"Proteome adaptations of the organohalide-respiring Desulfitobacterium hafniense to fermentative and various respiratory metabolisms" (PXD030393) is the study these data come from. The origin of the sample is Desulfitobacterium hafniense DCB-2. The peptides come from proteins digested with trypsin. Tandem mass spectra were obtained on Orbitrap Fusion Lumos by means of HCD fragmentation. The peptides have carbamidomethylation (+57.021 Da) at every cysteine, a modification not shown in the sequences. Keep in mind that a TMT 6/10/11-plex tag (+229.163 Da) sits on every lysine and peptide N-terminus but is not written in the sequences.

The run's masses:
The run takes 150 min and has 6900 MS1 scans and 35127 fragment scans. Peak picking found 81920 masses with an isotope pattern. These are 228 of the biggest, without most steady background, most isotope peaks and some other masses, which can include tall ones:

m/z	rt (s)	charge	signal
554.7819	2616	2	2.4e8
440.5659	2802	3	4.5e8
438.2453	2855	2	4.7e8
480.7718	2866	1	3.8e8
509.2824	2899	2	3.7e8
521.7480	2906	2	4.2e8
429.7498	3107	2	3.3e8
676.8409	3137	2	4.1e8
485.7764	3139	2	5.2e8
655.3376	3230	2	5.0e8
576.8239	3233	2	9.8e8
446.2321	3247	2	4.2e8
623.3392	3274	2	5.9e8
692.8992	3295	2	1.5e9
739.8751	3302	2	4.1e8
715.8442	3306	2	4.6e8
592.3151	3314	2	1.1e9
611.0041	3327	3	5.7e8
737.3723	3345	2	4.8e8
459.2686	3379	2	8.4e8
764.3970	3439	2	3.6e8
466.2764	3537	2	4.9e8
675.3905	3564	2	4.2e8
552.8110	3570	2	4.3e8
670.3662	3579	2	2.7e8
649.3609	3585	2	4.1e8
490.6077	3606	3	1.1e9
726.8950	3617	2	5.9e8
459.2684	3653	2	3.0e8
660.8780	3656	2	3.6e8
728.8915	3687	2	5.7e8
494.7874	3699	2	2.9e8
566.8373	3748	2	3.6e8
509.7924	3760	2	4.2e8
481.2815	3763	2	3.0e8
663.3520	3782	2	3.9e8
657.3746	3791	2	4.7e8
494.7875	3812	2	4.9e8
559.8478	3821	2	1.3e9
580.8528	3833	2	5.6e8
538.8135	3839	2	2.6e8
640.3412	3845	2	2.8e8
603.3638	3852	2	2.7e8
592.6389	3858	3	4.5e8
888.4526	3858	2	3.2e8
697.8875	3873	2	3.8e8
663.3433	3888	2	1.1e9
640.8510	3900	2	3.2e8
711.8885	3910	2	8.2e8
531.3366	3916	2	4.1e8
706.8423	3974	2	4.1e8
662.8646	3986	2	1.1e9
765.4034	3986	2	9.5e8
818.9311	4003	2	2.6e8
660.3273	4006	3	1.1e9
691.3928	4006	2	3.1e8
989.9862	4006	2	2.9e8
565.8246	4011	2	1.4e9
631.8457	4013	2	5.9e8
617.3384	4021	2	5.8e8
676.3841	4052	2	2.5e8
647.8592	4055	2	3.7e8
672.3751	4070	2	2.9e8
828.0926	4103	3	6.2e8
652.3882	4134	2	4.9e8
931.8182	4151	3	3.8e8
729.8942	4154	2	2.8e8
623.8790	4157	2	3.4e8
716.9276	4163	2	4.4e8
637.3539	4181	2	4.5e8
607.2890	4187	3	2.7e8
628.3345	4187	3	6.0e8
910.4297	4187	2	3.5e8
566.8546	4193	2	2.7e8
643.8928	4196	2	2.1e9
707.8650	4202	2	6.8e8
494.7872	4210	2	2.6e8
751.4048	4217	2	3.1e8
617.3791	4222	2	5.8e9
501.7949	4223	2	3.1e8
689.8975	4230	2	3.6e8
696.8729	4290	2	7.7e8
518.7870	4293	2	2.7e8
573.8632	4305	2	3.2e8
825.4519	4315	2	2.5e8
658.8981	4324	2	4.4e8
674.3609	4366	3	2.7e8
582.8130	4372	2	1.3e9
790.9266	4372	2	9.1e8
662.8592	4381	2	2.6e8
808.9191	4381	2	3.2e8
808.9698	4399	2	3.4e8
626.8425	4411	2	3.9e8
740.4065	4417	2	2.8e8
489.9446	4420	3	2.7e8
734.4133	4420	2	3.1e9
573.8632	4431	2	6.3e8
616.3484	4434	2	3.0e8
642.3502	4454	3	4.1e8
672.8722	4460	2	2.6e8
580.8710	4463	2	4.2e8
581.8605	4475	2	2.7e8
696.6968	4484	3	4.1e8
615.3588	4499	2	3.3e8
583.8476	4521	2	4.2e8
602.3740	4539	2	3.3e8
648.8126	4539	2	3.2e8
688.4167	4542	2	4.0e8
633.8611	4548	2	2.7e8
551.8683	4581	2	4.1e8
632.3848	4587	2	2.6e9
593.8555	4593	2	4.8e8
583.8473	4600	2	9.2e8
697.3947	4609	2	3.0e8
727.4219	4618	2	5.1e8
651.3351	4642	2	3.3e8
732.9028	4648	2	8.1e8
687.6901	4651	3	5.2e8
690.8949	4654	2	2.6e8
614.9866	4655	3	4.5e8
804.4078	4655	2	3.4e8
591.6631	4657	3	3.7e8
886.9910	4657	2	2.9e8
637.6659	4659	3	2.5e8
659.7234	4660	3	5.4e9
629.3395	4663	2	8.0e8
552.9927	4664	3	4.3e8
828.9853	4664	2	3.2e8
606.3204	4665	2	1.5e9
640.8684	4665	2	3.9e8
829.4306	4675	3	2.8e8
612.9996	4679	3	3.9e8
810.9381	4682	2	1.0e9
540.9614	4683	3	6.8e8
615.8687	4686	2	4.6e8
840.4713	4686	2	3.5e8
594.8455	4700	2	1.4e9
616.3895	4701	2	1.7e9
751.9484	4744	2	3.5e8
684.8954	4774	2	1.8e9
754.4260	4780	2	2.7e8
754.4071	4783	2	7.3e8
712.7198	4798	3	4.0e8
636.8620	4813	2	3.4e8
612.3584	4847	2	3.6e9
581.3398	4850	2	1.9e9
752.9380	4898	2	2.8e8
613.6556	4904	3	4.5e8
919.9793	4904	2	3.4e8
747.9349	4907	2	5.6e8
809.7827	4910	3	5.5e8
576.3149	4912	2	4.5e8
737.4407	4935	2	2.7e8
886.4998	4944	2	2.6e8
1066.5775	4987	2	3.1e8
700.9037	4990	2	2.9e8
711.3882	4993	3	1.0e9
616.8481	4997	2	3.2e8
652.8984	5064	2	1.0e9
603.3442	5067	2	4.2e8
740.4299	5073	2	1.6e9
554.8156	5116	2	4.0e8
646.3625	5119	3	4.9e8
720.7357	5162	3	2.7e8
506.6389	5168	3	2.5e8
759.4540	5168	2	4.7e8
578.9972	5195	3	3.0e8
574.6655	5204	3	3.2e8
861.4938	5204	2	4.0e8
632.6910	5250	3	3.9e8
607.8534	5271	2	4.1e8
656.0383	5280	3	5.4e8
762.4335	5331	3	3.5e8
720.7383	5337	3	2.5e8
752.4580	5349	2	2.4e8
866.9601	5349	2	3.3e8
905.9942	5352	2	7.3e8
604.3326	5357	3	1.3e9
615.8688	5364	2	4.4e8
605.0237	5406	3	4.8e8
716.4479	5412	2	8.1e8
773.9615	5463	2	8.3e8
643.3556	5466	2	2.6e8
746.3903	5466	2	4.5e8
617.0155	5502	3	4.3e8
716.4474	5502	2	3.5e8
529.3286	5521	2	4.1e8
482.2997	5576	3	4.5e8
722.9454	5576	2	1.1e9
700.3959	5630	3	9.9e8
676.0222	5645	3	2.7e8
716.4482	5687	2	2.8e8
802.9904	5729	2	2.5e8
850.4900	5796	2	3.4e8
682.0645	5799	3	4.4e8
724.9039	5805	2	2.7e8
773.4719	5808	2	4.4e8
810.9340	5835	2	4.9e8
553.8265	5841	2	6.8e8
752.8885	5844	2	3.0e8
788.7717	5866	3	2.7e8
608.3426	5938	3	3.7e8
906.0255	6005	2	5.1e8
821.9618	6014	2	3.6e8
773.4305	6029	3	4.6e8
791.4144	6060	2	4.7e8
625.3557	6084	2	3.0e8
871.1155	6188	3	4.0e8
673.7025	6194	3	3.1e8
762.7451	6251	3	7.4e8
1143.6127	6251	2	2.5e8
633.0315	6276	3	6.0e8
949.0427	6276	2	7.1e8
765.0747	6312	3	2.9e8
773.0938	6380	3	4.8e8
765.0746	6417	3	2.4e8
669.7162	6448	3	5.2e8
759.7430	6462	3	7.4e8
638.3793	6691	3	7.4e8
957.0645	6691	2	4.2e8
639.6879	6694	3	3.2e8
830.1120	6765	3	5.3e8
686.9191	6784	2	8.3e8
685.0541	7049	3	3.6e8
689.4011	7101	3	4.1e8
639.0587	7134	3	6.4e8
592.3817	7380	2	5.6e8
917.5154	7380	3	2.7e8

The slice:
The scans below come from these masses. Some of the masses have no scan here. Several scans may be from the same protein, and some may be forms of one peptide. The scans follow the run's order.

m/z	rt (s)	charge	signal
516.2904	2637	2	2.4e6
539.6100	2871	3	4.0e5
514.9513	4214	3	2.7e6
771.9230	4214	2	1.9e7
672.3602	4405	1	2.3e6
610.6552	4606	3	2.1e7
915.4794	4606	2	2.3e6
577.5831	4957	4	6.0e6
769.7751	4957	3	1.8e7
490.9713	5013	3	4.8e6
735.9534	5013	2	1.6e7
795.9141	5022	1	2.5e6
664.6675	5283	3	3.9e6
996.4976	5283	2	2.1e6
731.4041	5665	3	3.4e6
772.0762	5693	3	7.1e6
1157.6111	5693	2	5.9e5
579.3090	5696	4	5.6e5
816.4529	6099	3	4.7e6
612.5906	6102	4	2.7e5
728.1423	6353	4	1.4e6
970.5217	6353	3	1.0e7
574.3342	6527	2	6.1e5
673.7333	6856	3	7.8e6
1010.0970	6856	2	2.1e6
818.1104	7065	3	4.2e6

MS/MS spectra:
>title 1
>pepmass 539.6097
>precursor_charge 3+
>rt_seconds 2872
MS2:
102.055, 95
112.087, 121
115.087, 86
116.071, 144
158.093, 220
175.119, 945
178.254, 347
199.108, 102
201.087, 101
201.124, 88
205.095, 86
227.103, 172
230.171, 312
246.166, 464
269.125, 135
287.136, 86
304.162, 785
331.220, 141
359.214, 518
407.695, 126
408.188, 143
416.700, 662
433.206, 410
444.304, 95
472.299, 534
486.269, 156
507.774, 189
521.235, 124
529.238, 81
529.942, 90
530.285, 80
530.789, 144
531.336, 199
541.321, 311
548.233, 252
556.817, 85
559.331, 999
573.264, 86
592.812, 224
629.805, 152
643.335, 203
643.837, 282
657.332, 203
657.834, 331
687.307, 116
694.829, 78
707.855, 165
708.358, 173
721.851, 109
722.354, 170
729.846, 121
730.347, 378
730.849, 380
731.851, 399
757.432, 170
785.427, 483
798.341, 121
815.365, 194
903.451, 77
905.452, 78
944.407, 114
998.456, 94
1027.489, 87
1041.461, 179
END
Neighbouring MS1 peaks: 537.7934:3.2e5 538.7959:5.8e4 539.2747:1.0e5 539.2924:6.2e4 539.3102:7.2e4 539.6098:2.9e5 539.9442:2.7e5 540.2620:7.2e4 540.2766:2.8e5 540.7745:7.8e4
Candidate: ELSPEQRDEER (99%)
From: Protein-arginine kinase (mcsB, B8G1T2)
Peak labels:
m/z 175.119: y1 +R
m/z 304.162: y2 +E
m/z 433.206: y3 +E
m/z 548.233: y4 +D
m/z 416.700: y6^2+ +QR
m/z 573.264: y9^2+ +SPE
m/z 629.805: y10^2+ +L
m/z 359.214: b1 +E
m/z 472.299: b2 +L
m/z 559.331: b3 +S
m/z 785.427: b5 +PE
m/z 592.812: b8^2+ +QRD
m/z 657.332: b9^2+ +E
m/z 721.851: b10^2+ +E
m/z 158.093: y1-NH3
m/z 287.136: y2-NH3
m/z 687.307: y5-NH3
m/z 815.365: y6-NH3
m/z 407.695: y6-H2O^2+
m/z 408.188: y6-NH3^2+
m/z 944.407: y7-NH3
m/z 1041.461: y8-NH3
m/z 521.235: y8-NH3^2+
m/z 541.321: b3-H2O
m/z 331.220: a1
m/z 444.304: a2
m/z 531.336: a3
m/z 757.432: a5
m/z 199.108: internal PE-CO
m/z 201.124: internal LS
m/z 227.103: internal PE
m/z 529.238: internal EQRD
m/z 102.055: immonium E
m/z 112.087: immonium R-NH3
m/z 230.171: whole tag
m/z 722.354: b10^2+ 13C

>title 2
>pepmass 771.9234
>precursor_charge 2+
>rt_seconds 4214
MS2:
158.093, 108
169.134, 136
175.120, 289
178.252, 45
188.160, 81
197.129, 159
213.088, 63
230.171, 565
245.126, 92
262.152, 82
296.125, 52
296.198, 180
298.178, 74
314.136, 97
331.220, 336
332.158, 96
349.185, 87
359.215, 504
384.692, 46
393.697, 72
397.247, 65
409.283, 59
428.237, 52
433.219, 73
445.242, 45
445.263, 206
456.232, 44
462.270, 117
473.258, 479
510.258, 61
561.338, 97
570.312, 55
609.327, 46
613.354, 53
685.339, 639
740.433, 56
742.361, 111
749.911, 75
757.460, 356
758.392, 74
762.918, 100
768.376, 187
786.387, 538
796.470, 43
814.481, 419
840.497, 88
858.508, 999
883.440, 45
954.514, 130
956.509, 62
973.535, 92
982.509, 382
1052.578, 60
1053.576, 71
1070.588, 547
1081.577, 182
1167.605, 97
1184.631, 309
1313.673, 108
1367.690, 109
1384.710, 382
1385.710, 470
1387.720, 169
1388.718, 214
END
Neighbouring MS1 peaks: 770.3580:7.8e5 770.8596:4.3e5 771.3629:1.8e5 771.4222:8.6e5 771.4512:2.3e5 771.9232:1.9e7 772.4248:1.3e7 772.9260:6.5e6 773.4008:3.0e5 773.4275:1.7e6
Candidate: ENPDTPVVLSSR (99%)
From: Protein-arginine kinase (mcsB, B8G1T2)
Peak labels:
m/z 175.120: y1 +R
m/z 262.152: y2 +S
m/z 349.185: y3 +S
m/z 462.270: y4 +L
m/z 561.338: y5 +V
m/z 757.460: y7 +PV
m/z 858.508: y8 +T
m/z 973.535: y9 +D
m/z 1070.588: y10 +P
m/z 1184.631: y11 +N
m/z 359.215: b1 +E
m/z 473.258: b2 +N
m/z 570.312: b3 +P
m/z 685.339: b4 +D
m/z 786.387: b5 +T
m/z 883.440: b6 +P
m/z 982.509: b7 +V
m/z 1081.577: b8 +V
m/z 158.093: y1-NH3
m/z 245.126: y2-NH3
m/z 332.158: y3-NH3
m/z 445.242: y4-NH3
m/z 740.433: y7-NH3
m/z 840.497: y8-H2O
m/z 956.509: y9-NH3
m/z 1052.578: y10-H2O
m/z 1167.605: y11-NH3
m/z 456.232: b2-NH3
m/z 768.376: b5-H2O
m/z 331.220: a1
m/z 445.263: a2
m/z 758.392: a5
m/z 954.514: a7
m/z 1053.576: a8
m/z 762.918: p-H2O^2+
m/z 169.134: internal PV-CO
m/z 197.129: internal PV
m/z 213.088: internal PD
m/z 296.125: internal PDT-H2O
m/z 296.198: internal PVV
m/z 298.178: internal TPV
m/z 314.136: internal PDT
m/z 397.247: internal TPVV
m/z 409.283: internal PVVL
m/z 510.258: internal PDTPV
m/z 609.327: internal PDTPVV
m/z 230.171: whole tag

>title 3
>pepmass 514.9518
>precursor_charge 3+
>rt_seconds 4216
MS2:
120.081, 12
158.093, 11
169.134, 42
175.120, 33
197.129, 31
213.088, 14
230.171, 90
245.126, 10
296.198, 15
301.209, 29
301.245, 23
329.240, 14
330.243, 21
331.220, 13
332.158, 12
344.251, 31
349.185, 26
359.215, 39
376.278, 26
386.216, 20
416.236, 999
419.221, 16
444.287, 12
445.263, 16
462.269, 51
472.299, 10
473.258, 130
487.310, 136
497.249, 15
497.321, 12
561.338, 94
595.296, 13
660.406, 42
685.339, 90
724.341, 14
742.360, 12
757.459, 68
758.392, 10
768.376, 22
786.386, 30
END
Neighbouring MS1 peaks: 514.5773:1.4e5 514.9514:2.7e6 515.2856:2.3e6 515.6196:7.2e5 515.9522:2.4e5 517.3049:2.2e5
The same neutral mass as scan 2, in a different charge state and at about the same time. Recurring here: that scan's b2, b4, b5, y1, y3, y4, y5 and y7.
Candidate: ENPDTPVVLSSR (99%)
From: Protein-arginine kinase (mcsB, B8G1T2)
Peak labels:
m/z 175.120: y1 +R
m/z 349.185: y3 +SS
m/z 462.269: y4 +L
m/z 561.338: y5 +V
m/z 660.406: y6 +V
m/z 757.459: y7 +P
m/z 359.215: b1 +E
m/z 473.258: b2 +N
m/z 685.339: b4 +PD
m/z 786.386: b5 +T
m/z 158.093: y1-NH3
m/z 245.126: y2-NH3
m/z 332.158: y3-NH3
m/z 768.376: b5-H2O
m/z 331.220: a1
m/z 445.263: a2
m/z 758.392: a5
m/z 296.198: internal PVV
m/z 230.171: whole tag

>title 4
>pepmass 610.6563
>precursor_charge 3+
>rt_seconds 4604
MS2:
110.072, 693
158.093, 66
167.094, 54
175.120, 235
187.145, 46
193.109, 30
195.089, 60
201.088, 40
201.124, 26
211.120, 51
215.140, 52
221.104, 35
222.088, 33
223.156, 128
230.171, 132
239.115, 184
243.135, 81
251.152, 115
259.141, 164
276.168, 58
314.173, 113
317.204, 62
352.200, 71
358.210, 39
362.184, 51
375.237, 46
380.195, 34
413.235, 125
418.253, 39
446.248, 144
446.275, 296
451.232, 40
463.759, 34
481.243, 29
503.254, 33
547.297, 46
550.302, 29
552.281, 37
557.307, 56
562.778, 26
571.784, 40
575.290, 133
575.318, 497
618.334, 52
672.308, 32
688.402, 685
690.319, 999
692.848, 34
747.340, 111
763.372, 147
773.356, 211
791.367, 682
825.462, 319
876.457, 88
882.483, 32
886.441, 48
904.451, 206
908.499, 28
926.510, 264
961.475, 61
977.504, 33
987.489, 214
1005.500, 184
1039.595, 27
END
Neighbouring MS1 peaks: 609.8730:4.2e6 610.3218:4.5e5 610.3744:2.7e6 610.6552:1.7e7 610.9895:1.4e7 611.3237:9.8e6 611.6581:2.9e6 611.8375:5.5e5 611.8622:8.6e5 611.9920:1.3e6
Candidate: SEEDTITHLEAVTR (99%)
From: Protein-arginine kinase (mcsB, B8G1T2)
Peak labels:
m/z 175.120: y1 +R
m/z 276.168: y2 +T
m/z 375.237: y3 +V
m/z 446.275: y4 +A
m/z 575.318: y5 +E
m/z 688.402: y6 +L
m/z 825.462: y7 +H
m/z 413.235: y7^2+
m/z 926.510: y8 +T
m/z 463.759: y8^2+
m/z 1039.595: y9 +I
m/z 317.204: b1 +S
m/z 446.248: b2 +E
m/z 575.290: b3 +E
m/z 690.319: b4 +D
m/z 791.367: b5 +T
m/z 904.451: b6 +I
m/z 1005.500: b7 +T
m/z 571.784: b8^2+ +H
m/z 692.848: b10^2+ +LE
m/z 158.093: y1-NH3
m/z 259.141: y2-NH3
m/z 358.210: y3-NH3
m/z 557.307: y5-H2O
m/z 908.499: y8-H2O
m/z 672.308: b4-H2O
m/z 773.356: b5-H2O
m/z 886.441: b6-H2O
m/z 987.489: b7-H2O
m/z 562.778: b8-H2O^2+
m/z 418.253: a2
m/z 547.297: a3
m/z 763.372: a5
m/z 876.457: a6
m/z 977.504: a7
m/z 187.145: internal TI-CO
m/z 201.088: internal EA
m/z 201.124: internal VT
m/z 211.120: internal TH-CO
m/z 215.140: internal TI
m/z 221.104: internal TH-H2O
m/z 223.156: internal HL-CO
m/z 239.115: internal TH
m/z 243.135: internal LE
m/z 251.152: internal HL
m/z 314.173: internal LEA
m/z 352.200: internal ITH
m/z 362.184: internal HLE-H2O
m/z 380.195: internal HLE
m/z 451.232: internal HLEA
m/z 481.243: internal THLE
m/z 110.072: immonium H
m/z 230.171: whole tag

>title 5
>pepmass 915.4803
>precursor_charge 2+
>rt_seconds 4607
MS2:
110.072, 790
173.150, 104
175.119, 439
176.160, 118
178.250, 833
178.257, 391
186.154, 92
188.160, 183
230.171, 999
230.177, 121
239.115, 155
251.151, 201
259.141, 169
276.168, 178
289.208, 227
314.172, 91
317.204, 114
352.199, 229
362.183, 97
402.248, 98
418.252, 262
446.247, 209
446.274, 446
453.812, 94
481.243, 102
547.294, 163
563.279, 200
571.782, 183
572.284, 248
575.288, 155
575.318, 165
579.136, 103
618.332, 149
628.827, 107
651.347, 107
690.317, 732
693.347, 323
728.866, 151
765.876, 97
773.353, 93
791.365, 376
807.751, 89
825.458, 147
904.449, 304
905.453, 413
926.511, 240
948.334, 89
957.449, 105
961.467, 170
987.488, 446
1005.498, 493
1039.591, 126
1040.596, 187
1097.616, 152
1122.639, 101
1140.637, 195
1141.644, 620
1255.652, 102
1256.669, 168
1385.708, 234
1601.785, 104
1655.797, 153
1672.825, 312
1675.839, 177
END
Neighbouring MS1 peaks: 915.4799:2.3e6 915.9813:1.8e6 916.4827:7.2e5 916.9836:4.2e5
The same neutral mass as scan 4, at another charge and at about the same time. The peaks in common include scan 4's b8^2+, y1, y2, y4, y5, y7, y8 and y9.
Candidate: SEEDTITHLEAVTR (99%)
From: Protein-arginine kinase (mcsB, B8G1T2)
Peak labels:
m/z 175.119: y1 +R
m/z 276.168: y2 +T
m/z 446.274: y4 +AV
m/z 575.318: y5 +E
m/z 825.458: y7 +HL
m/z 926.511: y8 +T
m/z 1039.591: y9 +I
m/z 1140.637: y10 +T
m/z 317.204: b1 +S
m/z 446.247: b2 +E
m/z 575.288: b3 +E
m/z 690.317: b4 +D
m/z 791.365: b5 +T
m/z 904.449: b6 +I
m/z 1005.498: b7 +T
m/z 571.782: b8^2+ +H
m/z 1255.652: b9 +L
m/z 259.141: y2-NH3
m/z 1122.639: y10-H2O
m/z 773.353: b5-H2O
m/z 987.488: b7-H2O
m/z 289.208: a1
m/z 418.252: a2
m/z 547.294: a3
m/z 239.115: internal TH
m/z 251.151: internal HL
m/z 314.172: internal LEA
m/z 352.199: internal ITH
m/z 481.243: internal THLE
m/z 110.072: immonium H
m/z 230.171: whole tag
m/z 572.284: b8^2+ 13C

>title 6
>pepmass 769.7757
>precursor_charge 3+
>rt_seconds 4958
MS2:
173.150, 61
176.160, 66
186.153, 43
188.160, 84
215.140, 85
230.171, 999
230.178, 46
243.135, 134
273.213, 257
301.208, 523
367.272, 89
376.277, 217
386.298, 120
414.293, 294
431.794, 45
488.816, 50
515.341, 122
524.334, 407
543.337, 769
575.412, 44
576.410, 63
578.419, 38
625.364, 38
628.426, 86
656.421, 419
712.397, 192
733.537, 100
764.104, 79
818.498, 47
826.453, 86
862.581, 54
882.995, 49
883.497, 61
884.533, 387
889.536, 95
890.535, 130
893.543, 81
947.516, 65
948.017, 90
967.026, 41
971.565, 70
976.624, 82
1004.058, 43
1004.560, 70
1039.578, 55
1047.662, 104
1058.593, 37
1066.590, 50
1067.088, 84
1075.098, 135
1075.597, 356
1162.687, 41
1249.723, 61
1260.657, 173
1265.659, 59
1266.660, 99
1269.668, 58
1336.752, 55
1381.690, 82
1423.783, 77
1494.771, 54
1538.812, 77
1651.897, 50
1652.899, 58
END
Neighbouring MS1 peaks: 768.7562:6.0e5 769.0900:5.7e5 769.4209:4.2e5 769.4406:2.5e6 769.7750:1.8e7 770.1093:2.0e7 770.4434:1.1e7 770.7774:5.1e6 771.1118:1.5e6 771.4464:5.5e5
Candidate: AIEILDSSSDANEKK (99%)
From: LexA repressor (lexA, B8FWD3)
Peak labels:
m/z 376.277: y1 +K
m/z 733.537: y2 +K
m/z 367.272: y2^2+
m/z 862.581: y3 +E
m/z 431.794: y3^2+
m/z 976.624: y4 +N
m/z 488.816: y4^2+
m/z 1047.662: y5 +A
m/z 524.334: y5^2+
m/z 1162.687: y6 +D
m/z 1249.723: y7 +S
m/z 625.364: y7^2+
m/z 1336.752: y8 +S
m/z 1423.783: y9 +S
m/z 712.397: y9^2+
m/z 1538.812: y10 +D
m/z 1651.897: y11 +L
m/z 826.453: y11^2+
m/z 882.995: y12^2+ +I
m/z 947.516: y13^2+ +E
m/z 1004.058: y14^2+ +I
m/z 301.208: b1 +A
m/z 414.293: b2 +I
m/z 543.337: b3 +E
m/z 656.421: b4 +I
m/z 884.533: b6 +LD
m/z 971.565: b7 +S
m/z 1058.593: b8 +S
m/z 1260.657: b10 +SD
m/z 273.213: a1
m/z 386.298: a2
m/z 515.341: a3
m/z 628.426: a4
m/z 764.104: p-NH3^3+
m/z 215.140: internal IE-CO
m/z 243.135: internal IE
m/z 230.171: whole tag
m/z 883.497: y12^2+ 13C
m/z 948.017: y13^2+ 13C
m/z 1004.560: y14^2+ 13C
m/z 1652.899: y11 13C

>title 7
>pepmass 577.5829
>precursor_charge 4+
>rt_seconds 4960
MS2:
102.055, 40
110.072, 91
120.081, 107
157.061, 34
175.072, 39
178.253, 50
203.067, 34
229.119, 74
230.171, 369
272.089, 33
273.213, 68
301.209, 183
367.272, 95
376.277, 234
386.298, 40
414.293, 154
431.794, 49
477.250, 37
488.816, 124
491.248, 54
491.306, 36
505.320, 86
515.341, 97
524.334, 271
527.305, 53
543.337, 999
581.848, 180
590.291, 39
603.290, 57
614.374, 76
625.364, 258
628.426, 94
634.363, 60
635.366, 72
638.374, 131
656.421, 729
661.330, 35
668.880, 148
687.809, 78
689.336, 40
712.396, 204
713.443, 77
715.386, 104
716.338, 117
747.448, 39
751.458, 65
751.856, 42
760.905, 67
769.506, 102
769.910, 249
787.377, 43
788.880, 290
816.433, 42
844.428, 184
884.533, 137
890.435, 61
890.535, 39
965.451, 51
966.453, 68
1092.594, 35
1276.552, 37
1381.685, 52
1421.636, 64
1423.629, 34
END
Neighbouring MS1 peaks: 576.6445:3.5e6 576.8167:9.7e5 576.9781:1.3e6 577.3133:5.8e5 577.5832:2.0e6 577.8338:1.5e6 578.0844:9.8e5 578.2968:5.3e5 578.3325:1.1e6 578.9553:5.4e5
Same neutral mass as scan 6, in a different charge state and at about the same time. Shared peaks include scan 6's b6, y1, y2^2+, y3^2+, y4^2+, y5^2+, y7^2+ and y9^2+.
Candidate: AIEILDSSSDANEKK (99%)
From: LexA repressor (lexA, B8FWD3)
Peak labels:
m/z 376.277: y1 +K
m/z 367.272: y2^2+ +K
m/z 431.794: y3^2+ +E
m/z 488.816: y4^2+ +N
m/z 524.334: y5^2+ +A
m/z 581.848: y6^2+ +D
m/z 625.364: y7^2+ +S
m/z 668.880: y8^2+ +S
m/z 712.396: y9^2+ +S
m/z 769.910: y10^2+ +D
m/z 301.209: b1 +A
m/z 414.293: b2 +I
m/z 543.337: b3 +E
m/z 656.421: b4 +I
m/z 769.506: b5 +L
m/z 884.533: b6 +D
m/z 760.905: y10-H2O^2+
m/z 273.213: a1
m/z 386.298: a2
m/z 515.341: a3
m/z 628.426: a4
m/z 157.061: internal SS-H2O
m/z 175.072: internal SS
m/z 203.067: internal DS
m/z 229.119: internal LD
m/z 102.055: immonium E
m/z 230.171: whole tag

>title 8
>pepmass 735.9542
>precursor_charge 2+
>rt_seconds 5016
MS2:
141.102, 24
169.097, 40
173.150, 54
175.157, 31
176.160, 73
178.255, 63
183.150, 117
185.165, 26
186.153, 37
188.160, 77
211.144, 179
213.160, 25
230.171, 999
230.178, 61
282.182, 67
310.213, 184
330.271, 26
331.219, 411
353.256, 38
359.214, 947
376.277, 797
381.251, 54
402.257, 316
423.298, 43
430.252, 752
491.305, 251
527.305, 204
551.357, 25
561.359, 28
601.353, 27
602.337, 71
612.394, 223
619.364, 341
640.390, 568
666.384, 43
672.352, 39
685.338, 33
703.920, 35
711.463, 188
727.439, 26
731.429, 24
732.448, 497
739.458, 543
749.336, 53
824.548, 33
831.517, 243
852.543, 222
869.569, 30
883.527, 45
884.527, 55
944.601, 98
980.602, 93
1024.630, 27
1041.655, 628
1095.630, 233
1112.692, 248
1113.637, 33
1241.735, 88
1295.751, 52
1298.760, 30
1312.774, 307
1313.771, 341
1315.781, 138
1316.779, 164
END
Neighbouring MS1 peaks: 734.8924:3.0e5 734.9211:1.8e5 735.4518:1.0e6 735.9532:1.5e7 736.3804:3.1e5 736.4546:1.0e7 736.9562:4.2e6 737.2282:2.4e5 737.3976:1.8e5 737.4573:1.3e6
Candidate: EAPLVLQDK (99%)
From: Protein-arginine kinase (mcsB, B8G1T2)
Peak labels:
m/z 376.277: y1 +K
m/z 491.305: y2 +D
m/z 619.364: y3 +Q
m/z 732.448: y4 +L
m/z 831.517: y5 +V
m/z 944.601: y6 +L
m/z 1041.655: y7 +P
m/z 1112.692: y8 +A
m/z 359.214: b1 +E
m/z 430.252: b2 +A
m/z 527.305: b3 +P
m/z 640.390: b4 +L
m/z 739.458: b5 +V
m/z 852.543: b6 +L
m/z 980.602: b7 +Q
m/z 1095.630: b8 +D
m/z 601.353: y3-H2O
m/z 602.337: y3-NH3
m/z 1024.630: y7-NH3
m/z 331.219: a1
m/z 402.257: a2
m/z 612.394: a4
m/z 711.463: a5
m/z 824.548: a6
m/z 727.439: p-NH3^2+
m/z 141.102: internal AP-CO
m/z 169.097: internal AP
m/z 183.150: internal PL-CO
m/z 185.165: internal LV-CO
m/z 211.144: internal PL
m/z 213.160: internal LV
m/z 282.182: internal APL
m/z 310.213: internal PLV
m/z 381.251: internal APLV
m/z 423.298: internal PLVL
m/z 551.357: internal PLVLQ
m/z 666.384: internal PLVLQD
m/z 230.171: whole tag

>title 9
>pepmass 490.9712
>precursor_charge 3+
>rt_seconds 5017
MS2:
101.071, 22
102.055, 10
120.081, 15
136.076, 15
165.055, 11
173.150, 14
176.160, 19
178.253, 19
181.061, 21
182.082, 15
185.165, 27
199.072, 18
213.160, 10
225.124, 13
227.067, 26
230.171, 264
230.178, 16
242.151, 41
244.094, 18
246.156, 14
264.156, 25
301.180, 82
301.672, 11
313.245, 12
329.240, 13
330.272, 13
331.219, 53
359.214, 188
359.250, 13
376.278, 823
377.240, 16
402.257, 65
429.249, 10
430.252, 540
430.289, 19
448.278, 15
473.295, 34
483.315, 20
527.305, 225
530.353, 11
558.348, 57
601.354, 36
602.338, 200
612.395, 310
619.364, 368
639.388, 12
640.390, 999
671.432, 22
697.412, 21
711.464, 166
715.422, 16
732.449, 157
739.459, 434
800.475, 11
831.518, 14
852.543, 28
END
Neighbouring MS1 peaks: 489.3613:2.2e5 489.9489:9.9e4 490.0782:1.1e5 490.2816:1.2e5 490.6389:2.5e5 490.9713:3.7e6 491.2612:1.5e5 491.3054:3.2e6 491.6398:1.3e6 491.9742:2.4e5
Same neutral mass as scan 8, in a different charge state and at about the same time. Shared peaks include scan 8's b3, b4, b5, b6, y1, y3, y4 and y5.
Candidate: EAPLVLQDK (99%)
From: Protein-arginine kinase (mcsB, B8G1T2)
Peak labels:
m/z 376.278: y1 +K
m/z 246.156: y2^2+ +D
m/z 619.364: y3 +Q
m/z 732.449: y4 +L
m/z 831.518: y5 +V
m/z 359.214: b1 +E
m/z 430.252: b2 +A
m/z 527.305: b3 +P
m/z 640.390: b4 +L
m/z 739.459: b5 +V
m/z 852.543: b6 +L
m/z 359.250: y1-NH3
m/z 473.295: y2-H2O
m/z 601.354: y3-H2O
m/z 602.338: y3-NH3
m/z 301.180: y3-H2O^2+
m/z 301.672: y3-NH3^2+
m/z 715.422: y4-NH3
m/z 331.219: a1
m/z 402.257: a2
m/z 612.395: a4
m/z 711.464: a5
m/z 185.165: internal LV-CO
m/z 213.160: internal LV
m/z 242.151: internal LQ
m/z 244.094: internal QD
m/z 101.071: immonium Q
m/z 102.055: immonium E
m/z 230.171: whole tag

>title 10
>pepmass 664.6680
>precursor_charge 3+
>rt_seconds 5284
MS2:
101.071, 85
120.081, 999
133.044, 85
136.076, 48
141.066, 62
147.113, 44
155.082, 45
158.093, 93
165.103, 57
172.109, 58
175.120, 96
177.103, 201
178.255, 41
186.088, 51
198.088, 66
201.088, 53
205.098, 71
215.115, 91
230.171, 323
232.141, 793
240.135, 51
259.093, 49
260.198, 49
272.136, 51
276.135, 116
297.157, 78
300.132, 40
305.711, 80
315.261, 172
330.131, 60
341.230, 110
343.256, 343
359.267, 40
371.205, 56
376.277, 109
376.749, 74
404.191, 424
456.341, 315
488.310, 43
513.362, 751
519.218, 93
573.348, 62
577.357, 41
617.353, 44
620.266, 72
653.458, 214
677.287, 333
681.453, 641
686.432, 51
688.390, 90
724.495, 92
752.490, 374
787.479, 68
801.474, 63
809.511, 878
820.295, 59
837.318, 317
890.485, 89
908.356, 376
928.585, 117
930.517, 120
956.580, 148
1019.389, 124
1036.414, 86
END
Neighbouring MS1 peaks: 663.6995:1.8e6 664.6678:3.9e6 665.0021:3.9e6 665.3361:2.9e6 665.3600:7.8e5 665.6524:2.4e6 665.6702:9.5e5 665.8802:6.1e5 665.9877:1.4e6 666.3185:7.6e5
Candidate: ILGPAAGFQACGTDGDGR (99%)
From: Coenzyme A biosynthesis bifunctional protein CoaBC (coaBC, B8FSC0)
Peak labels:
m/z 175.120: y1 +R
m/z 232.141: y2 +G
m/z 404.191: y4 +GD
m/z 519.218: y5 +D
m/z 620.266: y6 +T
m/z 677.287: y7 +G
m/z 837.318: y8 +C
m/z 908.356: y9 +A
m/z 1036.414: y10 +Q
m/z 343.256: b1 +I
m/z 456.341: b2 +L
m/z 513.362: b3 +G
m/z 681.453: b5 +PA
m/z 752.490: b6 +A
m/z 809.511: b7 +G
m/z 956.580: b8 +F
m/z 158.093: y1-NH3
m/z 215.115: y2-NH3
m/z 820.295: y8-NH3
m/z 1019.389: y10-NH3
m/z 315.261: a1
m/z 653.458: a5
m/z 724.495: a6
m/z 928.585: a8
m/z 155.082: internal GP
m/z 177.103: internal GF-CO
m/z 205.098: internal GF
m/z 240.135: internal PAA
m/z 276.135: internal FQ
m/z 297.157: internal GPAA
m/z 101.071: immonium Q
m/z 120.081: immonium F
m/z 133.044: immonium C(cam)
m/z 230.171: whole tag

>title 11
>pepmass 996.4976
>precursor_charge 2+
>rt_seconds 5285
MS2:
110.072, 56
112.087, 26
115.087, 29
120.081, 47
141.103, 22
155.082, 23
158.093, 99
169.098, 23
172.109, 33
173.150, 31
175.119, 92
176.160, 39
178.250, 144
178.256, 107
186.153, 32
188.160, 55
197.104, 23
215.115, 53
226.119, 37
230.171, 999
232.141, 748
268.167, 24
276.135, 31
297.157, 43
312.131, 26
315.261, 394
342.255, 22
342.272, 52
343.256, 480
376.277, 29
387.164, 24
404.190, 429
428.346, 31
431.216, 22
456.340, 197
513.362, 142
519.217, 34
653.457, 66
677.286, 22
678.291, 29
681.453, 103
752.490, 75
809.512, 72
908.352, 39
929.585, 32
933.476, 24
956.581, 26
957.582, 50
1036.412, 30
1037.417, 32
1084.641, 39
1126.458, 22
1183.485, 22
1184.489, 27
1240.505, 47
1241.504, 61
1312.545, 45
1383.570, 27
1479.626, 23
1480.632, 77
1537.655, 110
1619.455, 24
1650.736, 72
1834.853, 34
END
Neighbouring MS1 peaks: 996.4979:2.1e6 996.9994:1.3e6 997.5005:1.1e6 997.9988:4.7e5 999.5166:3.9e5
The same neutral mass as scan 10, at another charge and at about the same time. The peaks in common include that scan's b8, y1, y2, y4, y5, y7, y9 and y10.
Candidate: ILGPAAGFQACGTDGDGR (99%)
From: Coenzyme A biosynthesis bifunctional protein CoaBC (coaBC, B8FSC0)
Peak labels:
m/z 175.119: y1 +R
m/z 232.141: y2 +G
m/z 404.190: y4 +GD
m/z 519.217: y5 +D
m/z 677.286: y7 +GT
m/z 908.352: y9 +AC
m/z 1036.412: y10 +Q
m/z 1183.485: y11 +F
m/z 1240.505: y12 +G
m/z 1479.626: y15 +PAA
m/z 343.256: b1 +I
m/z 456.340: b2 +L
m/z 513.362: b3 +G
m/z 681.453: b5 +PA
m/z 752.490: b6 +A
m/z 809.512: b7 +G
m/z 956.581: b8 +F
m/z 1084.641: b9 +Q
m/z 158.093: y1-NH3
m/z 215.115: y2-NH3
m/z 387.164: y4-NH3
m/z 315.261: a1
m/z 428.346: a2
m/z 653.457: a5
m/z 141.103: internal PA-CO
m/z 155.082: internal GP
m/z 169.098: internal PA
m/z 226.119: internal GPA
m/z 268.167: internal LGP
m/z 276.135: internal FQ
m/z 297.157: internal GPAA
m/z 112.087: immonium R-NH3
m/z 120.081: immonium F
m/z 230.171: whole tag
m/z 1037.417: y10 13C
m/z 1184.489: y11 13C
m/z 1241.504: y12 13C

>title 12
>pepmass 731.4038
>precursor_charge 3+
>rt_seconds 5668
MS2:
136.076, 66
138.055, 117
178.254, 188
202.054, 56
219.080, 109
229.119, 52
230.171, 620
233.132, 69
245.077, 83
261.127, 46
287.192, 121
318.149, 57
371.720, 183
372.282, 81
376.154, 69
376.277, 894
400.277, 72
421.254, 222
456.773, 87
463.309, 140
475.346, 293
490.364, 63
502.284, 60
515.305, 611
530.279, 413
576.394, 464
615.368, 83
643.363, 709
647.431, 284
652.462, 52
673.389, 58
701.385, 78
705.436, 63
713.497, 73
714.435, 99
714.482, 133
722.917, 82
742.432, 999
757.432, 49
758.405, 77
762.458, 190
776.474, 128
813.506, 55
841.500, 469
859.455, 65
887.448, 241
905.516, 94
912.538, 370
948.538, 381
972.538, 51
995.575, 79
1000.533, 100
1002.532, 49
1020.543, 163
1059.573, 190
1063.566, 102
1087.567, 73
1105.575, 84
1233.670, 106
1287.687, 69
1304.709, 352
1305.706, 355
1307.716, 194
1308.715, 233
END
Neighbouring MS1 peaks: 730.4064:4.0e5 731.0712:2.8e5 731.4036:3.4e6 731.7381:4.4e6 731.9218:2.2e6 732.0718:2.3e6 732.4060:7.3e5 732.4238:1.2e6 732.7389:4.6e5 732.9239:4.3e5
Candidate: NGEIVVAM(ox)IDEEATVK (99%)
From: LexA repressor (lexA, B8FWD3)
Peak labels:
m/z 376.277: y1 +K
m/z 475.346: y2 +V
m/z 576.394: y3 +T
m/z 647.431: y4 +A
m/z 776.474: y5 +E
m/z 905.516: y6 +E
m/z 1020.543: y7 +D
m/z 530.279: b3 +NGE
m/z 643.363: b4 +I
m/z 742.432: b5 +V
m/z 841.500: b6 +V
m/z 912.538: b7 +A
m/z 1059.573: b8 +M(ox)
m/z 1287.687: b10 +ID
m/z 1002.532: y7-H2O
m/z 995.575: b8-CH4SO
m/z 502.284: a3
m/z 615.368: a4
m/z 714.435: a5
m/z 813.506: a6
m/z 219.080: internal AM(ox)
m/z 229.119: internal ID
m/z 233.132: internal M(ox)I-CO
m/z 245.077: internal DE
m/z 261.127: internal M(ox)I
m/z 318.149: internal VAM(ox)
m/z 376.154: internal M(ox)ID
m/z 230.171: whole tag

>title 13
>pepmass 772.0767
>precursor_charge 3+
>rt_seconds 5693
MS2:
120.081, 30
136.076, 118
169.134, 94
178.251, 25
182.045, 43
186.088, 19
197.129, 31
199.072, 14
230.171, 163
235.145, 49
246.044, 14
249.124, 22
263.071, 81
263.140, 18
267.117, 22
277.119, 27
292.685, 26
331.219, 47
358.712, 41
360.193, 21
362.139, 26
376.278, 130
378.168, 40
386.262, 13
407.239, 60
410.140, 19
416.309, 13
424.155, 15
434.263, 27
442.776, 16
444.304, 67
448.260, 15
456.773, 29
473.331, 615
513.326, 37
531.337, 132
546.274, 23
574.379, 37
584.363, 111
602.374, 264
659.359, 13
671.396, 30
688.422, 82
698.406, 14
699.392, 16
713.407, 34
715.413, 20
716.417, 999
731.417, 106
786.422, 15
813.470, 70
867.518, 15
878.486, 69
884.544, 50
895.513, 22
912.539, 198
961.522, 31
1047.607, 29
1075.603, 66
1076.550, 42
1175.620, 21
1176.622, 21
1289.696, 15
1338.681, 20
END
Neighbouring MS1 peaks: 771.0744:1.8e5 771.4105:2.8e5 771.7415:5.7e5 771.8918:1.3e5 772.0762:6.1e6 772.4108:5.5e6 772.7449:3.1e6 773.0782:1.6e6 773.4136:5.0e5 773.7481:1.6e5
Candidate: TLSANPVYVDM(ox)FEEPK (99%)
From: Coenzyme A biosynthesis bifunctional protein CoaBC (coaBC, B8FSC0)
Peak labels:
m/z 376.278: y1 +K
m/z 473.331: y2 +P
m/z 731.417: y4 +EE
m/z 878.486: y5 +F
m/z 331.219: b1 +T
m/z 444.304: b2 +L
m/z 531.337: b3 +S
m/z 602.374: b4 +A
m/z 716.417: b5 +N
m/z 813.470: b6 +P
m/z 912.539: b7 +V
m/z 1075.603: b8 +Y
m/z 1289.696: b10 +VD
m/z 292.685: y3-H2O^2+
m/z 713.407: y4-H2O
m/z 961.522: y6-CH4SO
m/z 1076.550: y7-CH4SO
m/z 1175.620: y8-CH4SO
m/z 1338.681: y9-CH4SO
m/z 513.326: b3-H2O
m/z 584.363: b4-H2O
m/z 698.406: b5-H2O
m/z 699.392: b5-NH3
m/z 895.513: b7-NH3
m/z 416.309: a2
m/z 574.379: a4
m/z 688.422: a5
m/z 884.544: a7
m/z 1047.607: a8
m/z 169.134: internal PV-CO
m/z 186.088: internal AN
m/z 197.129: internal PV
m/z 235.145: internal VY-CO
m/z 249.124: internal FE-CO
m/z 263.071: internal DM(ox)
m/z 263.140: internal VY
m/z 277.119: internal FE
m/z 360.193: internal PVY
m/z 362.139: internal VDM(ox)
m/z 378.168: internal YVD
m/z 410.140: internal DM(ox)F
m/z 424.155: internal M(ox)FE
m/z 120.081: immonium F
m/z 136.076: immonium Y
m/z 230.171: whole tag
m/z 1176.622: y8-CH4SO 13C

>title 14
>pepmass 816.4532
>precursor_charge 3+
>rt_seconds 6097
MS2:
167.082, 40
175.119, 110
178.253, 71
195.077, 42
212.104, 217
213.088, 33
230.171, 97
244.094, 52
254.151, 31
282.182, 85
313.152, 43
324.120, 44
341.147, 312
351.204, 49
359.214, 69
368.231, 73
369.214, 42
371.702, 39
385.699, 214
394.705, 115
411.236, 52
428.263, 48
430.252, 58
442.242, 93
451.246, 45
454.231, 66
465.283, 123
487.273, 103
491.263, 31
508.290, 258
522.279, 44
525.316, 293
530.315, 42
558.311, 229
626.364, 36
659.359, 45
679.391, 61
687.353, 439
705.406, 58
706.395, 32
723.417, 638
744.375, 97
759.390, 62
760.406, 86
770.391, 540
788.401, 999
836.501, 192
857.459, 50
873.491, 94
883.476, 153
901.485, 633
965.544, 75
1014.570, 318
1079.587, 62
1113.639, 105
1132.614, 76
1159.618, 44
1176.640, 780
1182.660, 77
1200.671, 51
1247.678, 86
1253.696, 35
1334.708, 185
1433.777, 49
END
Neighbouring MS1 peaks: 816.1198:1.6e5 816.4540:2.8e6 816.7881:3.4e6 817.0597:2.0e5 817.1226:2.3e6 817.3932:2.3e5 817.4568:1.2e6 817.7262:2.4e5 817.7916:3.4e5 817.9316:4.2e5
Candidate: EAGAETILVSAPNELPTPPGVR (99%)
From: Coenzyme A biosynthesis bifunctional protein CoaBC (coaBC, B8FSC0)
Peak labels:
m/z 175.119: y1 +R
m/z 428.263: y4 +PGV
m/z 525.316: y5 +P
m/z 626.364: y6 +T
m/z 723.417: y7 +P
m/z 836.501: y8 +L
m/z 965.544: y9 +E
m/z 1079.587: y10 +N
m/z 1176.640: y11 +P
m/z 1247.678: y12 +A
m/z 1334.708: y13 +S
m/z 1433.777: y14 +V
m/z 359.214: b1 +E
m/z 430.252: b2 +A
m/z 487.273: b3 +G
m/z 558.311: b4 +A
m/z 687.353: b5 +E
m/z 788.401: b6 +T
m/z 901.485: b7 +I
m/z 1014.570: b8 +L
m/z 1113.639: b9 +V
m/z 1200.671: b10 +S
m/z 411.236: y4-NH3
m/z 508.290: y5-NH3
m/z 705.406: y7-H2O
m/z 706.395: y7-NH3
m/z 1159.618: y11-NH3
m/z 770.391: b6-H2O
m/z 883.476: b7-H2O
m/z 1182.660: b10-H2O
m/z 1253.696: b11-H2O
m/z 530.315: a4
m/z 659.359: a5
m/z 760.406: a6
m/z 873.491: a7
m/z 212.104: internal PN
m/z 244.094: internal NE
m/z 254.151: internal PGV
m/z 341.147: internal PNE
m/z 351.204: internal PPGV
m/z 454.231: internal PNEL
m/z 230.171: whole tag

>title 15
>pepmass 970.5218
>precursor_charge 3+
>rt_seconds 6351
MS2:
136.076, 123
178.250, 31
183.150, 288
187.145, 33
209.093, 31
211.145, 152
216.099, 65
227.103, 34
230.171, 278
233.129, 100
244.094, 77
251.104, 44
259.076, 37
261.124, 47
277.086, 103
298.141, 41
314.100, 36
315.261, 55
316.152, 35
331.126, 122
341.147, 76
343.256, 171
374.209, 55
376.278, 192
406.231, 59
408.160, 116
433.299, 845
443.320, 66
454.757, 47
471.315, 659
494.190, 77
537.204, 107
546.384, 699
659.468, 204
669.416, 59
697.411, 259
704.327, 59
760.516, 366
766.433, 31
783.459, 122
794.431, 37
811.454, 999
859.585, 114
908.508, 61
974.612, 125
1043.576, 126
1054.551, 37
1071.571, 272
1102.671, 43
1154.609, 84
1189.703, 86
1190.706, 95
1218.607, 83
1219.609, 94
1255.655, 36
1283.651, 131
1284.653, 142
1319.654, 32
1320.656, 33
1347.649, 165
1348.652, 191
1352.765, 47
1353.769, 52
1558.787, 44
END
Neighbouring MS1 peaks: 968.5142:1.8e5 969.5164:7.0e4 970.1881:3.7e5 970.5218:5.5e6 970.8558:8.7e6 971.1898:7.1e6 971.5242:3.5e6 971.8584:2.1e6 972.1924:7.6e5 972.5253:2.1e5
Candidate: LQPENPYM(ox)EPIYSQDVTILGK (99%)
From: LexA repressor (lexA, B8FWD3)
Peak labels:
m/z 376.278: y1 +K
m/z 433.299: y2 +G
m/z 546.384: y3 +L
m/z 659.468: y4 +I
m/z 760.516: y5 +T
m/z 859.585: y6 +V
m/z 974.612: y7 +D
m/z 1102.671: y8 +Q
m/z 1189.703: y9 +S
m/z 1352.765: y10 +Y
m/z 343.256: b1 +L
m/z 471.315: b2 +Q
m/z 697.411: b4 +PE
m/z 811.454: b5 +N
m/z 908.508: b6 +P
m/z 1071.571: b7 +Y
m/z 1218.607: b8 +M(ox)
m/z 1347.649: b9 +E
m/z 794.431: b5-NH3
m/z 1054.551: b7-NH3
m/z 1154.609: b8-CH4SO
m/z 1283.651: b9-CH4SO
m/z 315.261: a1
m/z 443.320: a2
m/z 669.416: a4
m/z 783.459: a5
m/z 1043.576: a7
m/z 1319.654: a9
m/z 183.150: internal PI-CO
m/z 209.093: internal PE-H2O
m/z 211.145: internal PI
m/z 216.099: internal SQ
m/z 227.103: internal PE
m/z 233.129: internal PY-CO
m/z 244.094: internal EN
m/z 251.104: internal YS
m/z 259.076: internal M(ox)E-H2O
m/z 261.124: internal PY
m/z 277.086: internal M(ox)E
m/z 298.141: internal DVT-H2O
m/z 316.152: internal DVT
m/z 331.126: internal SQD
m/z 341.147: internal PEN
m/z 374.209: internal PIY
m/z 408.160: internal PYM(ox)
m/z 494.190: internal YSQD
m/z 537.204: internal PYM(ox)E
m/z 704.327: internal PIYSQD
m/z 136.076: immonium Y
m/z 230.171: whole tag
m/z 1190.706: y9 13C
m/z 1219.609: b8 13C
m/z 1284.653: b9-CH4SO 13C
m/z 1320.656: a9 13C
m/z 1348.652: b9 13C
m/z 1353.769: y10 13C

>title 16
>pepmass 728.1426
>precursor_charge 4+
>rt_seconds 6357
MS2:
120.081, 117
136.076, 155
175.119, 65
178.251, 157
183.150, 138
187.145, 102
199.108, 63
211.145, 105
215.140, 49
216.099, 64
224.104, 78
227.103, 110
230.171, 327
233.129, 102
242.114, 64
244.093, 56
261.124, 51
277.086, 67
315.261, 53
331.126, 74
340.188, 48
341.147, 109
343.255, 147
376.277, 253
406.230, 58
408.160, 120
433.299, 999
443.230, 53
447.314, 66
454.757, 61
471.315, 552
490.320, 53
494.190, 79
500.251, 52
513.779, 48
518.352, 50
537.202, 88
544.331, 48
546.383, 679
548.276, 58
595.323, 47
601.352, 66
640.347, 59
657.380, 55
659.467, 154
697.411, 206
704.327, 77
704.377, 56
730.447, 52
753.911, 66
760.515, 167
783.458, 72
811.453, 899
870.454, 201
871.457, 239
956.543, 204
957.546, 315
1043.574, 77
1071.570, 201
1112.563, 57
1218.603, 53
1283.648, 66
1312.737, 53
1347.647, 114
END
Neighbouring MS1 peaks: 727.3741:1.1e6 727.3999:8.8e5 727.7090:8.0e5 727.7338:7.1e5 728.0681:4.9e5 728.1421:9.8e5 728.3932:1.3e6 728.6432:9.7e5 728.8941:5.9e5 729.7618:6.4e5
The same neutral mass as scan 15, at another charge and at about the same time. Recurring here: scan 15's b7, b8, b9, y1, y2, y3, y4 and y5.
Candidate: LQPENPYM(ox)EPIYSQDVTILGK (99%)
From: LexA repressor (lexA, B8FWD3)
Peak labels:
m/z 376.277: y1 +K
m/z 433.299: y2 +G
m/z 546.383: y3 +L
m/z 659.467: y4 +I
m/z 760.515: y5 +T
m/z 343.255: b1 +L
m/z 471.315: b2 +Q
m/z 697.411: b4 +PE
m/z 811.453: b5 +N
m/z 1071.570: b7 +PY
m/z 1218.603: b8 +M(ox)
m/z 1347.647: b9 +E
m/z 1283.648: b9-CH4SO
m/z 315.261: a1
m/z 783.458: a5
m/z 1043.574: a7
m/z 183.150: internal PI-CO
m/z 187.145: internal TI-CO
m/z 199.108: internal PE-CO
m/z 211.145: internal PI
m/z 215.140: internal TI
m/z 216.099: internal SQ
m/z 227.103: internal PE
m/z 233.129: internal PY-CO
m/z 244.093: internal EN
m/z 261.124: internal PY
m/z 277.086: internal M(ox)E
m/z 331.126: internal SQD
m/z 340.188: internal EPI
m/z 341.147: internal PEN
m/z 408.160: internal PYM(ox)
m/z 494.190: internal YSQD
m/z 537.202: internal PYM(ox)E
m/z 704.327: internal PIYSQD
m/z 136.076: immonium Y
m/z 230.171: whole tag

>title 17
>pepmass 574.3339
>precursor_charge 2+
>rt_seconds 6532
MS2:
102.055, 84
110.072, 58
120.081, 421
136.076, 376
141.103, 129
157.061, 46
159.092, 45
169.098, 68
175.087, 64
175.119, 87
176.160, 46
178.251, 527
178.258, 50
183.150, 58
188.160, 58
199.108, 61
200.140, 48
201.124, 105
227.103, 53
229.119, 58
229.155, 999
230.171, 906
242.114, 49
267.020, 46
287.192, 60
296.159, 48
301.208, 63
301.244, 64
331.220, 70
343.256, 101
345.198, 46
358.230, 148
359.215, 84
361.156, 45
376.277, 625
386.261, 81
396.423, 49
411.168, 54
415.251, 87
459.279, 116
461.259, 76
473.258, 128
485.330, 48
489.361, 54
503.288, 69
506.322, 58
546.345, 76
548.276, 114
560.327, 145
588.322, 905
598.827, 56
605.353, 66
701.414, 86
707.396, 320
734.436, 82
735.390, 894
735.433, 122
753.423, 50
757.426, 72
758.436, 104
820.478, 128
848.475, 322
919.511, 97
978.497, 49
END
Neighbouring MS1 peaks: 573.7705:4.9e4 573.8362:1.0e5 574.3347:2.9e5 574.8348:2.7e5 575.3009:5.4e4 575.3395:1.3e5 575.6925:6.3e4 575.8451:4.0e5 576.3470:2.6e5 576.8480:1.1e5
Candidate: GATEFIAPL (99%)
From: Coenzyme A biosynthesis bifunctional protein CoaBC (coaBC, B8FSC0)
Peak labels:
m/z 229.155: y2 +PL
m/z 287.192: b1 +G
m/z 358.230: b2 +A
m/z 459.279: b3 +T
m/z 588.322: b4 +E
m/z 735.390: b5 +F
m/z 848.475: b6 +I
m/z 919.511: b7 +A
m/z 560.327: a4
m/z 707.396: a5
m/z 820.478: a6
m/z 102.055: immonium E
m/z 120.081: immonium F
m/z 230.171: whole tag

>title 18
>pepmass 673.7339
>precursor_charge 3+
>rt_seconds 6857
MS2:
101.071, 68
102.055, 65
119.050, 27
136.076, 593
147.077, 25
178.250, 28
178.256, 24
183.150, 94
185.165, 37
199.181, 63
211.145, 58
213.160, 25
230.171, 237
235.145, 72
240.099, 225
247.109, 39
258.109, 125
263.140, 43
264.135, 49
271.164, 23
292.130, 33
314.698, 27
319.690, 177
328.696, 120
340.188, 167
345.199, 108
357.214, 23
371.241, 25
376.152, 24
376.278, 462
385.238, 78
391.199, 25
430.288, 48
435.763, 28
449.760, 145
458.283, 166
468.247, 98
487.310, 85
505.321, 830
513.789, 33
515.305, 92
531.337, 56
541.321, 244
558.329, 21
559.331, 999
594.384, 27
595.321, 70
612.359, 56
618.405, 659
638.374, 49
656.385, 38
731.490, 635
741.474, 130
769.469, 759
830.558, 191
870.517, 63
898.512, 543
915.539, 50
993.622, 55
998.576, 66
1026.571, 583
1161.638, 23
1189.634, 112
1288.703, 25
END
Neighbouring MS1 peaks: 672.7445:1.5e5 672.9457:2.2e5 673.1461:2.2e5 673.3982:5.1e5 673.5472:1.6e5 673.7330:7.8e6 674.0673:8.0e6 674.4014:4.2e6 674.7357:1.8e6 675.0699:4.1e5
Candidate: DLTPIEQYVLIEK (99%)
From: Protein-arginine kinase (mcsB, B8G1T2)
Peak labels:
m/z 376.278: y1 +K
m/z 505.321: y2 +E
m/z 618.405: y3 +I
m/z 731.490: y4 +L
m/z 830.558: y5 +V
m/z 993.622: y6 +Y
m/z 345.199: b1 +D
m/z 458.283: b2 +L
m/z 559.331: b3 +T
m/z 656.385: b4 +P
m/z 769.469: b5 +I
m/z 898.512: b6 +E
m/z 1026.571: b7 +Q
m/z 1189.634: b8 +Y
m/z 1288.703: b9 +V
m/z 487.310: y2-H2O
m/z 541.321: b3-H2O
m/z 638.374: b4-H2O
m/z 430.288: a2
m/z 531.337: a3
m/z 741.474: a5
m/z 870.517: a6
m/z 998.576: a7
m/z 1161.638: a8
m/z 183.150: internal PI-CO
m/z 185.165: internal VL-CO
m/z 211.145: internal PI
m/z 213.160: internal VL
m/z 235.145: internal YV-CO
m/z 240.099: internal EQ-H2O
m/z 258.109: internal EQ
m/z 263.140: internal YV
m/z 264.135: internal QY-CO
m/z 292.130: internal QY
m/z 340.188: internal PIE
m/z 391.199: internal QYV
m/z 468.247: internal PIEQ
m/z 101.071: immonium Q
m/z 102.055: immonium E
m/z 136.076: immonium Y
m/z 230.171: whole tag

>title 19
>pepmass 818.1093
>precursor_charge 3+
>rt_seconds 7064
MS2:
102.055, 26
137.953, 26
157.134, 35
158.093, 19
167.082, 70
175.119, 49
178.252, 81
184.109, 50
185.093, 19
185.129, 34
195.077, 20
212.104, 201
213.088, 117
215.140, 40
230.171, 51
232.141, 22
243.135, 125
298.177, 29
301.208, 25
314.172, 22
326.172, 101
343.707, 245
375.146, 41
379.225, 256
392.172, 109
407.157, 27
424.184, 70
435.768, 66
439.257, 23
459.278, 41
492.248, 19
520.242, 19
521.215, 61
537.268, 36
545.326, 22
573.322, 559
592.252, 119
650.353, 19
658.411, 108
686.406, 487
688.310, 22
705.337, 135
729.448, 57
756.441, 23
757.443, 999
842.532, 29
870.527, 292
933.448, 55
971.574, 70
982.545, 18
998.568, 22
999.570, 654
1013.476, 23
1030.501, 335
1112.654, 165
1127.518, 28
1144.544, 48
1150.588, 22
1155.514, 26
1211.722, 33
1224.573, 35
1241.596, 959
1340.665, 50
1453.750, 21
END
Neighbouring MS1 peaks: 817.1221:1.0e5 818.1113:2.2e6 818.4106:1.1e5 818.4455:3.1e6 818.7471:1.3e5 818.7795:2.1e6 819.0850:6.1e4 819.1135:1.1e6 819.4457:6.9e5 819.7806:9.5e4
Candidate: AGTNLALELVPNPDILAECGR (99%)
From: Coenzyme A biosynthesis bifunctional protein CoaBC (coaBC, B8FSC0)
Peak labels:
m/z 175.119: y1 +R
m/z 232.141: y2 +G
m/z 392.172: y3 +C
m/z 521.215: y4 +E
m/z 592.252: y5 +A
m/z 705.337: y6 +L
m/z 933.448: y8 +DI
m/z 1030.501: y9 +P
m/z 1144.544: y10 +N
m/z 1241.596: y11 +P
m/z 1340.665: y12 +V
m/z 1453.750: y13 +L
m/z 301.208: b1 +A
m/z 459.278: b3 +GT
m/z 573.322: b4 +N
m/z 686.406: b5 +L
m/z 757.443: b6 +A
m/z 870.527: b7 +L
m/z 999.570: b8 +E
m/z 1112.654: b9 +L
m/z 1211.722: b10 +V
m/z 158.093: y1-NH3
m/z 375.146: y3-NH3
m/z 688.310: y6-NH3
m/z 1013.476: y9-NH3
m/z 1127.518: y10-NH3
m/z 1224.573: y11-NH3
m/z 982.545: b8-NH3
m/z 545.326: a4
m/z 658.411: a5
m/z 729.448: a6
m/z 842.532: a7
m/z 971.574: a8
m/z 157.134: internal LA-CO
m/z 184.109: internal PN-CO
m/z 185.093: internal PD-CO
m/z 185.129: internal LA
m/z 212.104: internal PN
m/z 213.088: internal PD
m/z 215.140: internal LE-CO
m/z 243.135: internal LE
m/z 314.172: internal ALE
m/z 326.172: internal PDI
m/z 424.184: internal PNPD
m/z 439.257: internal ELVP
m/z 537.268: internal PNPDI
m/z 650.353: internal PNPDIL
m/z 102.055: immonium E
m/z 230.171: whole tag

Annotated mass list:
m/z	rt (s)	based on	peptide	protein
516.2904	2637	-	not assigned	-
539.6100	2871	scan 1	ELSPEQRDEER	mcsB
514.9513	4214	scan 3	ENPDTPVVLSSR	mcsB
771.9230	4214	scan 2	ENPDTPVVLSSR	mcsB
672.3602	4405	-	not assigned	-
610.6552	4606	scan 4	SEEDTITHLEAVTR	mcsB
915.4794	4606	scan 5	SEEDTITHLEAVTR	mcsB
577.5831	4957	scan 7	AIEILDSSSDANEKK	lexA
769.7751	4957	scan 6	AIEILDSSSDANEKK	lexA
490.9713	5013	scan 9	EAPLVLQDK	mcsB
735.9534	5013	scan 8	EAPLVLQDK	mcsB
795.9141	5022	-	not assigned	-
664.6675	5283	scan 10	ILGPAAGFQACGTDGDGR	coaBC
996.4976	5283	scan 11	ILGPAAGFQACGTDGDGR	coaBC
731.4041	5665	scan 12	NGEIVVAM(ox)IDEEATVK	lexA
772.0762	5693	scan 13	TLSANPVYVDM(ox)FEEPK	coaBC
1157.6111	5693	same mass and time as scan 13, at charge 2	TLSANPVYVDM(ox)FEEPK	coaBC
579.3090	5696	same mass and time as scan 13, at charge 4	TLSANPVYVDM(ox)FEEPK	coaBC
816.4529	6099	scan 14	EAGAETILVSAPNELPTPPGVR	coaBC
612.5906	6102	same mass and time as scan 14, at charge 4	EAGAETILVSAPNELPTPPGVR	coaBC
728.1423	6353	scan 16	LQPENPYM(ox)EPIYSQDVTILGK	lexA
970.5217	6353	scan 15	LQPENPYM(ox)EPIYSQDVTILGK	lexA
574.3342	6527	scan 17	GATEFIAPL	coaBC
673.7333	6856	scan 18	DLTPIEQYVLIEK	mcsB
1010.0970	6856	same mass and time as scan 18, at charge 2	DLTPIEQYVLIEK	mcsB
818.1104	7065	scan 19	AGTNLALELVPNPDILAECGR	coaBC

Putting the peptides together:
- Scans 1, 2, 3, 4, 5, 8, 9 and 18: 5 peptides of Protein-arginine kinase (mcsB, B8G1T2). These scans cover residues 16-27, 76-88, 230-243, 259-267 and 328-338 of its 350 residues.
- Scans 6, 7, 12, 15 and 16: 3 peptides of LexA repressor (lexA, B8FWD3). These scans cover residues 66-80, 149-164 and 175-195 of its 204 residues.
- Scans 10, 11, 13, 14, 17 and 19: 5 peptides of Coenzyme A biosynthesis bifunctional protein CoaBC (coaBC, B8FSC0). These scans cover residues 41-49, 53-68, 147-164, 225-246 and 292-312 of its 400 residues.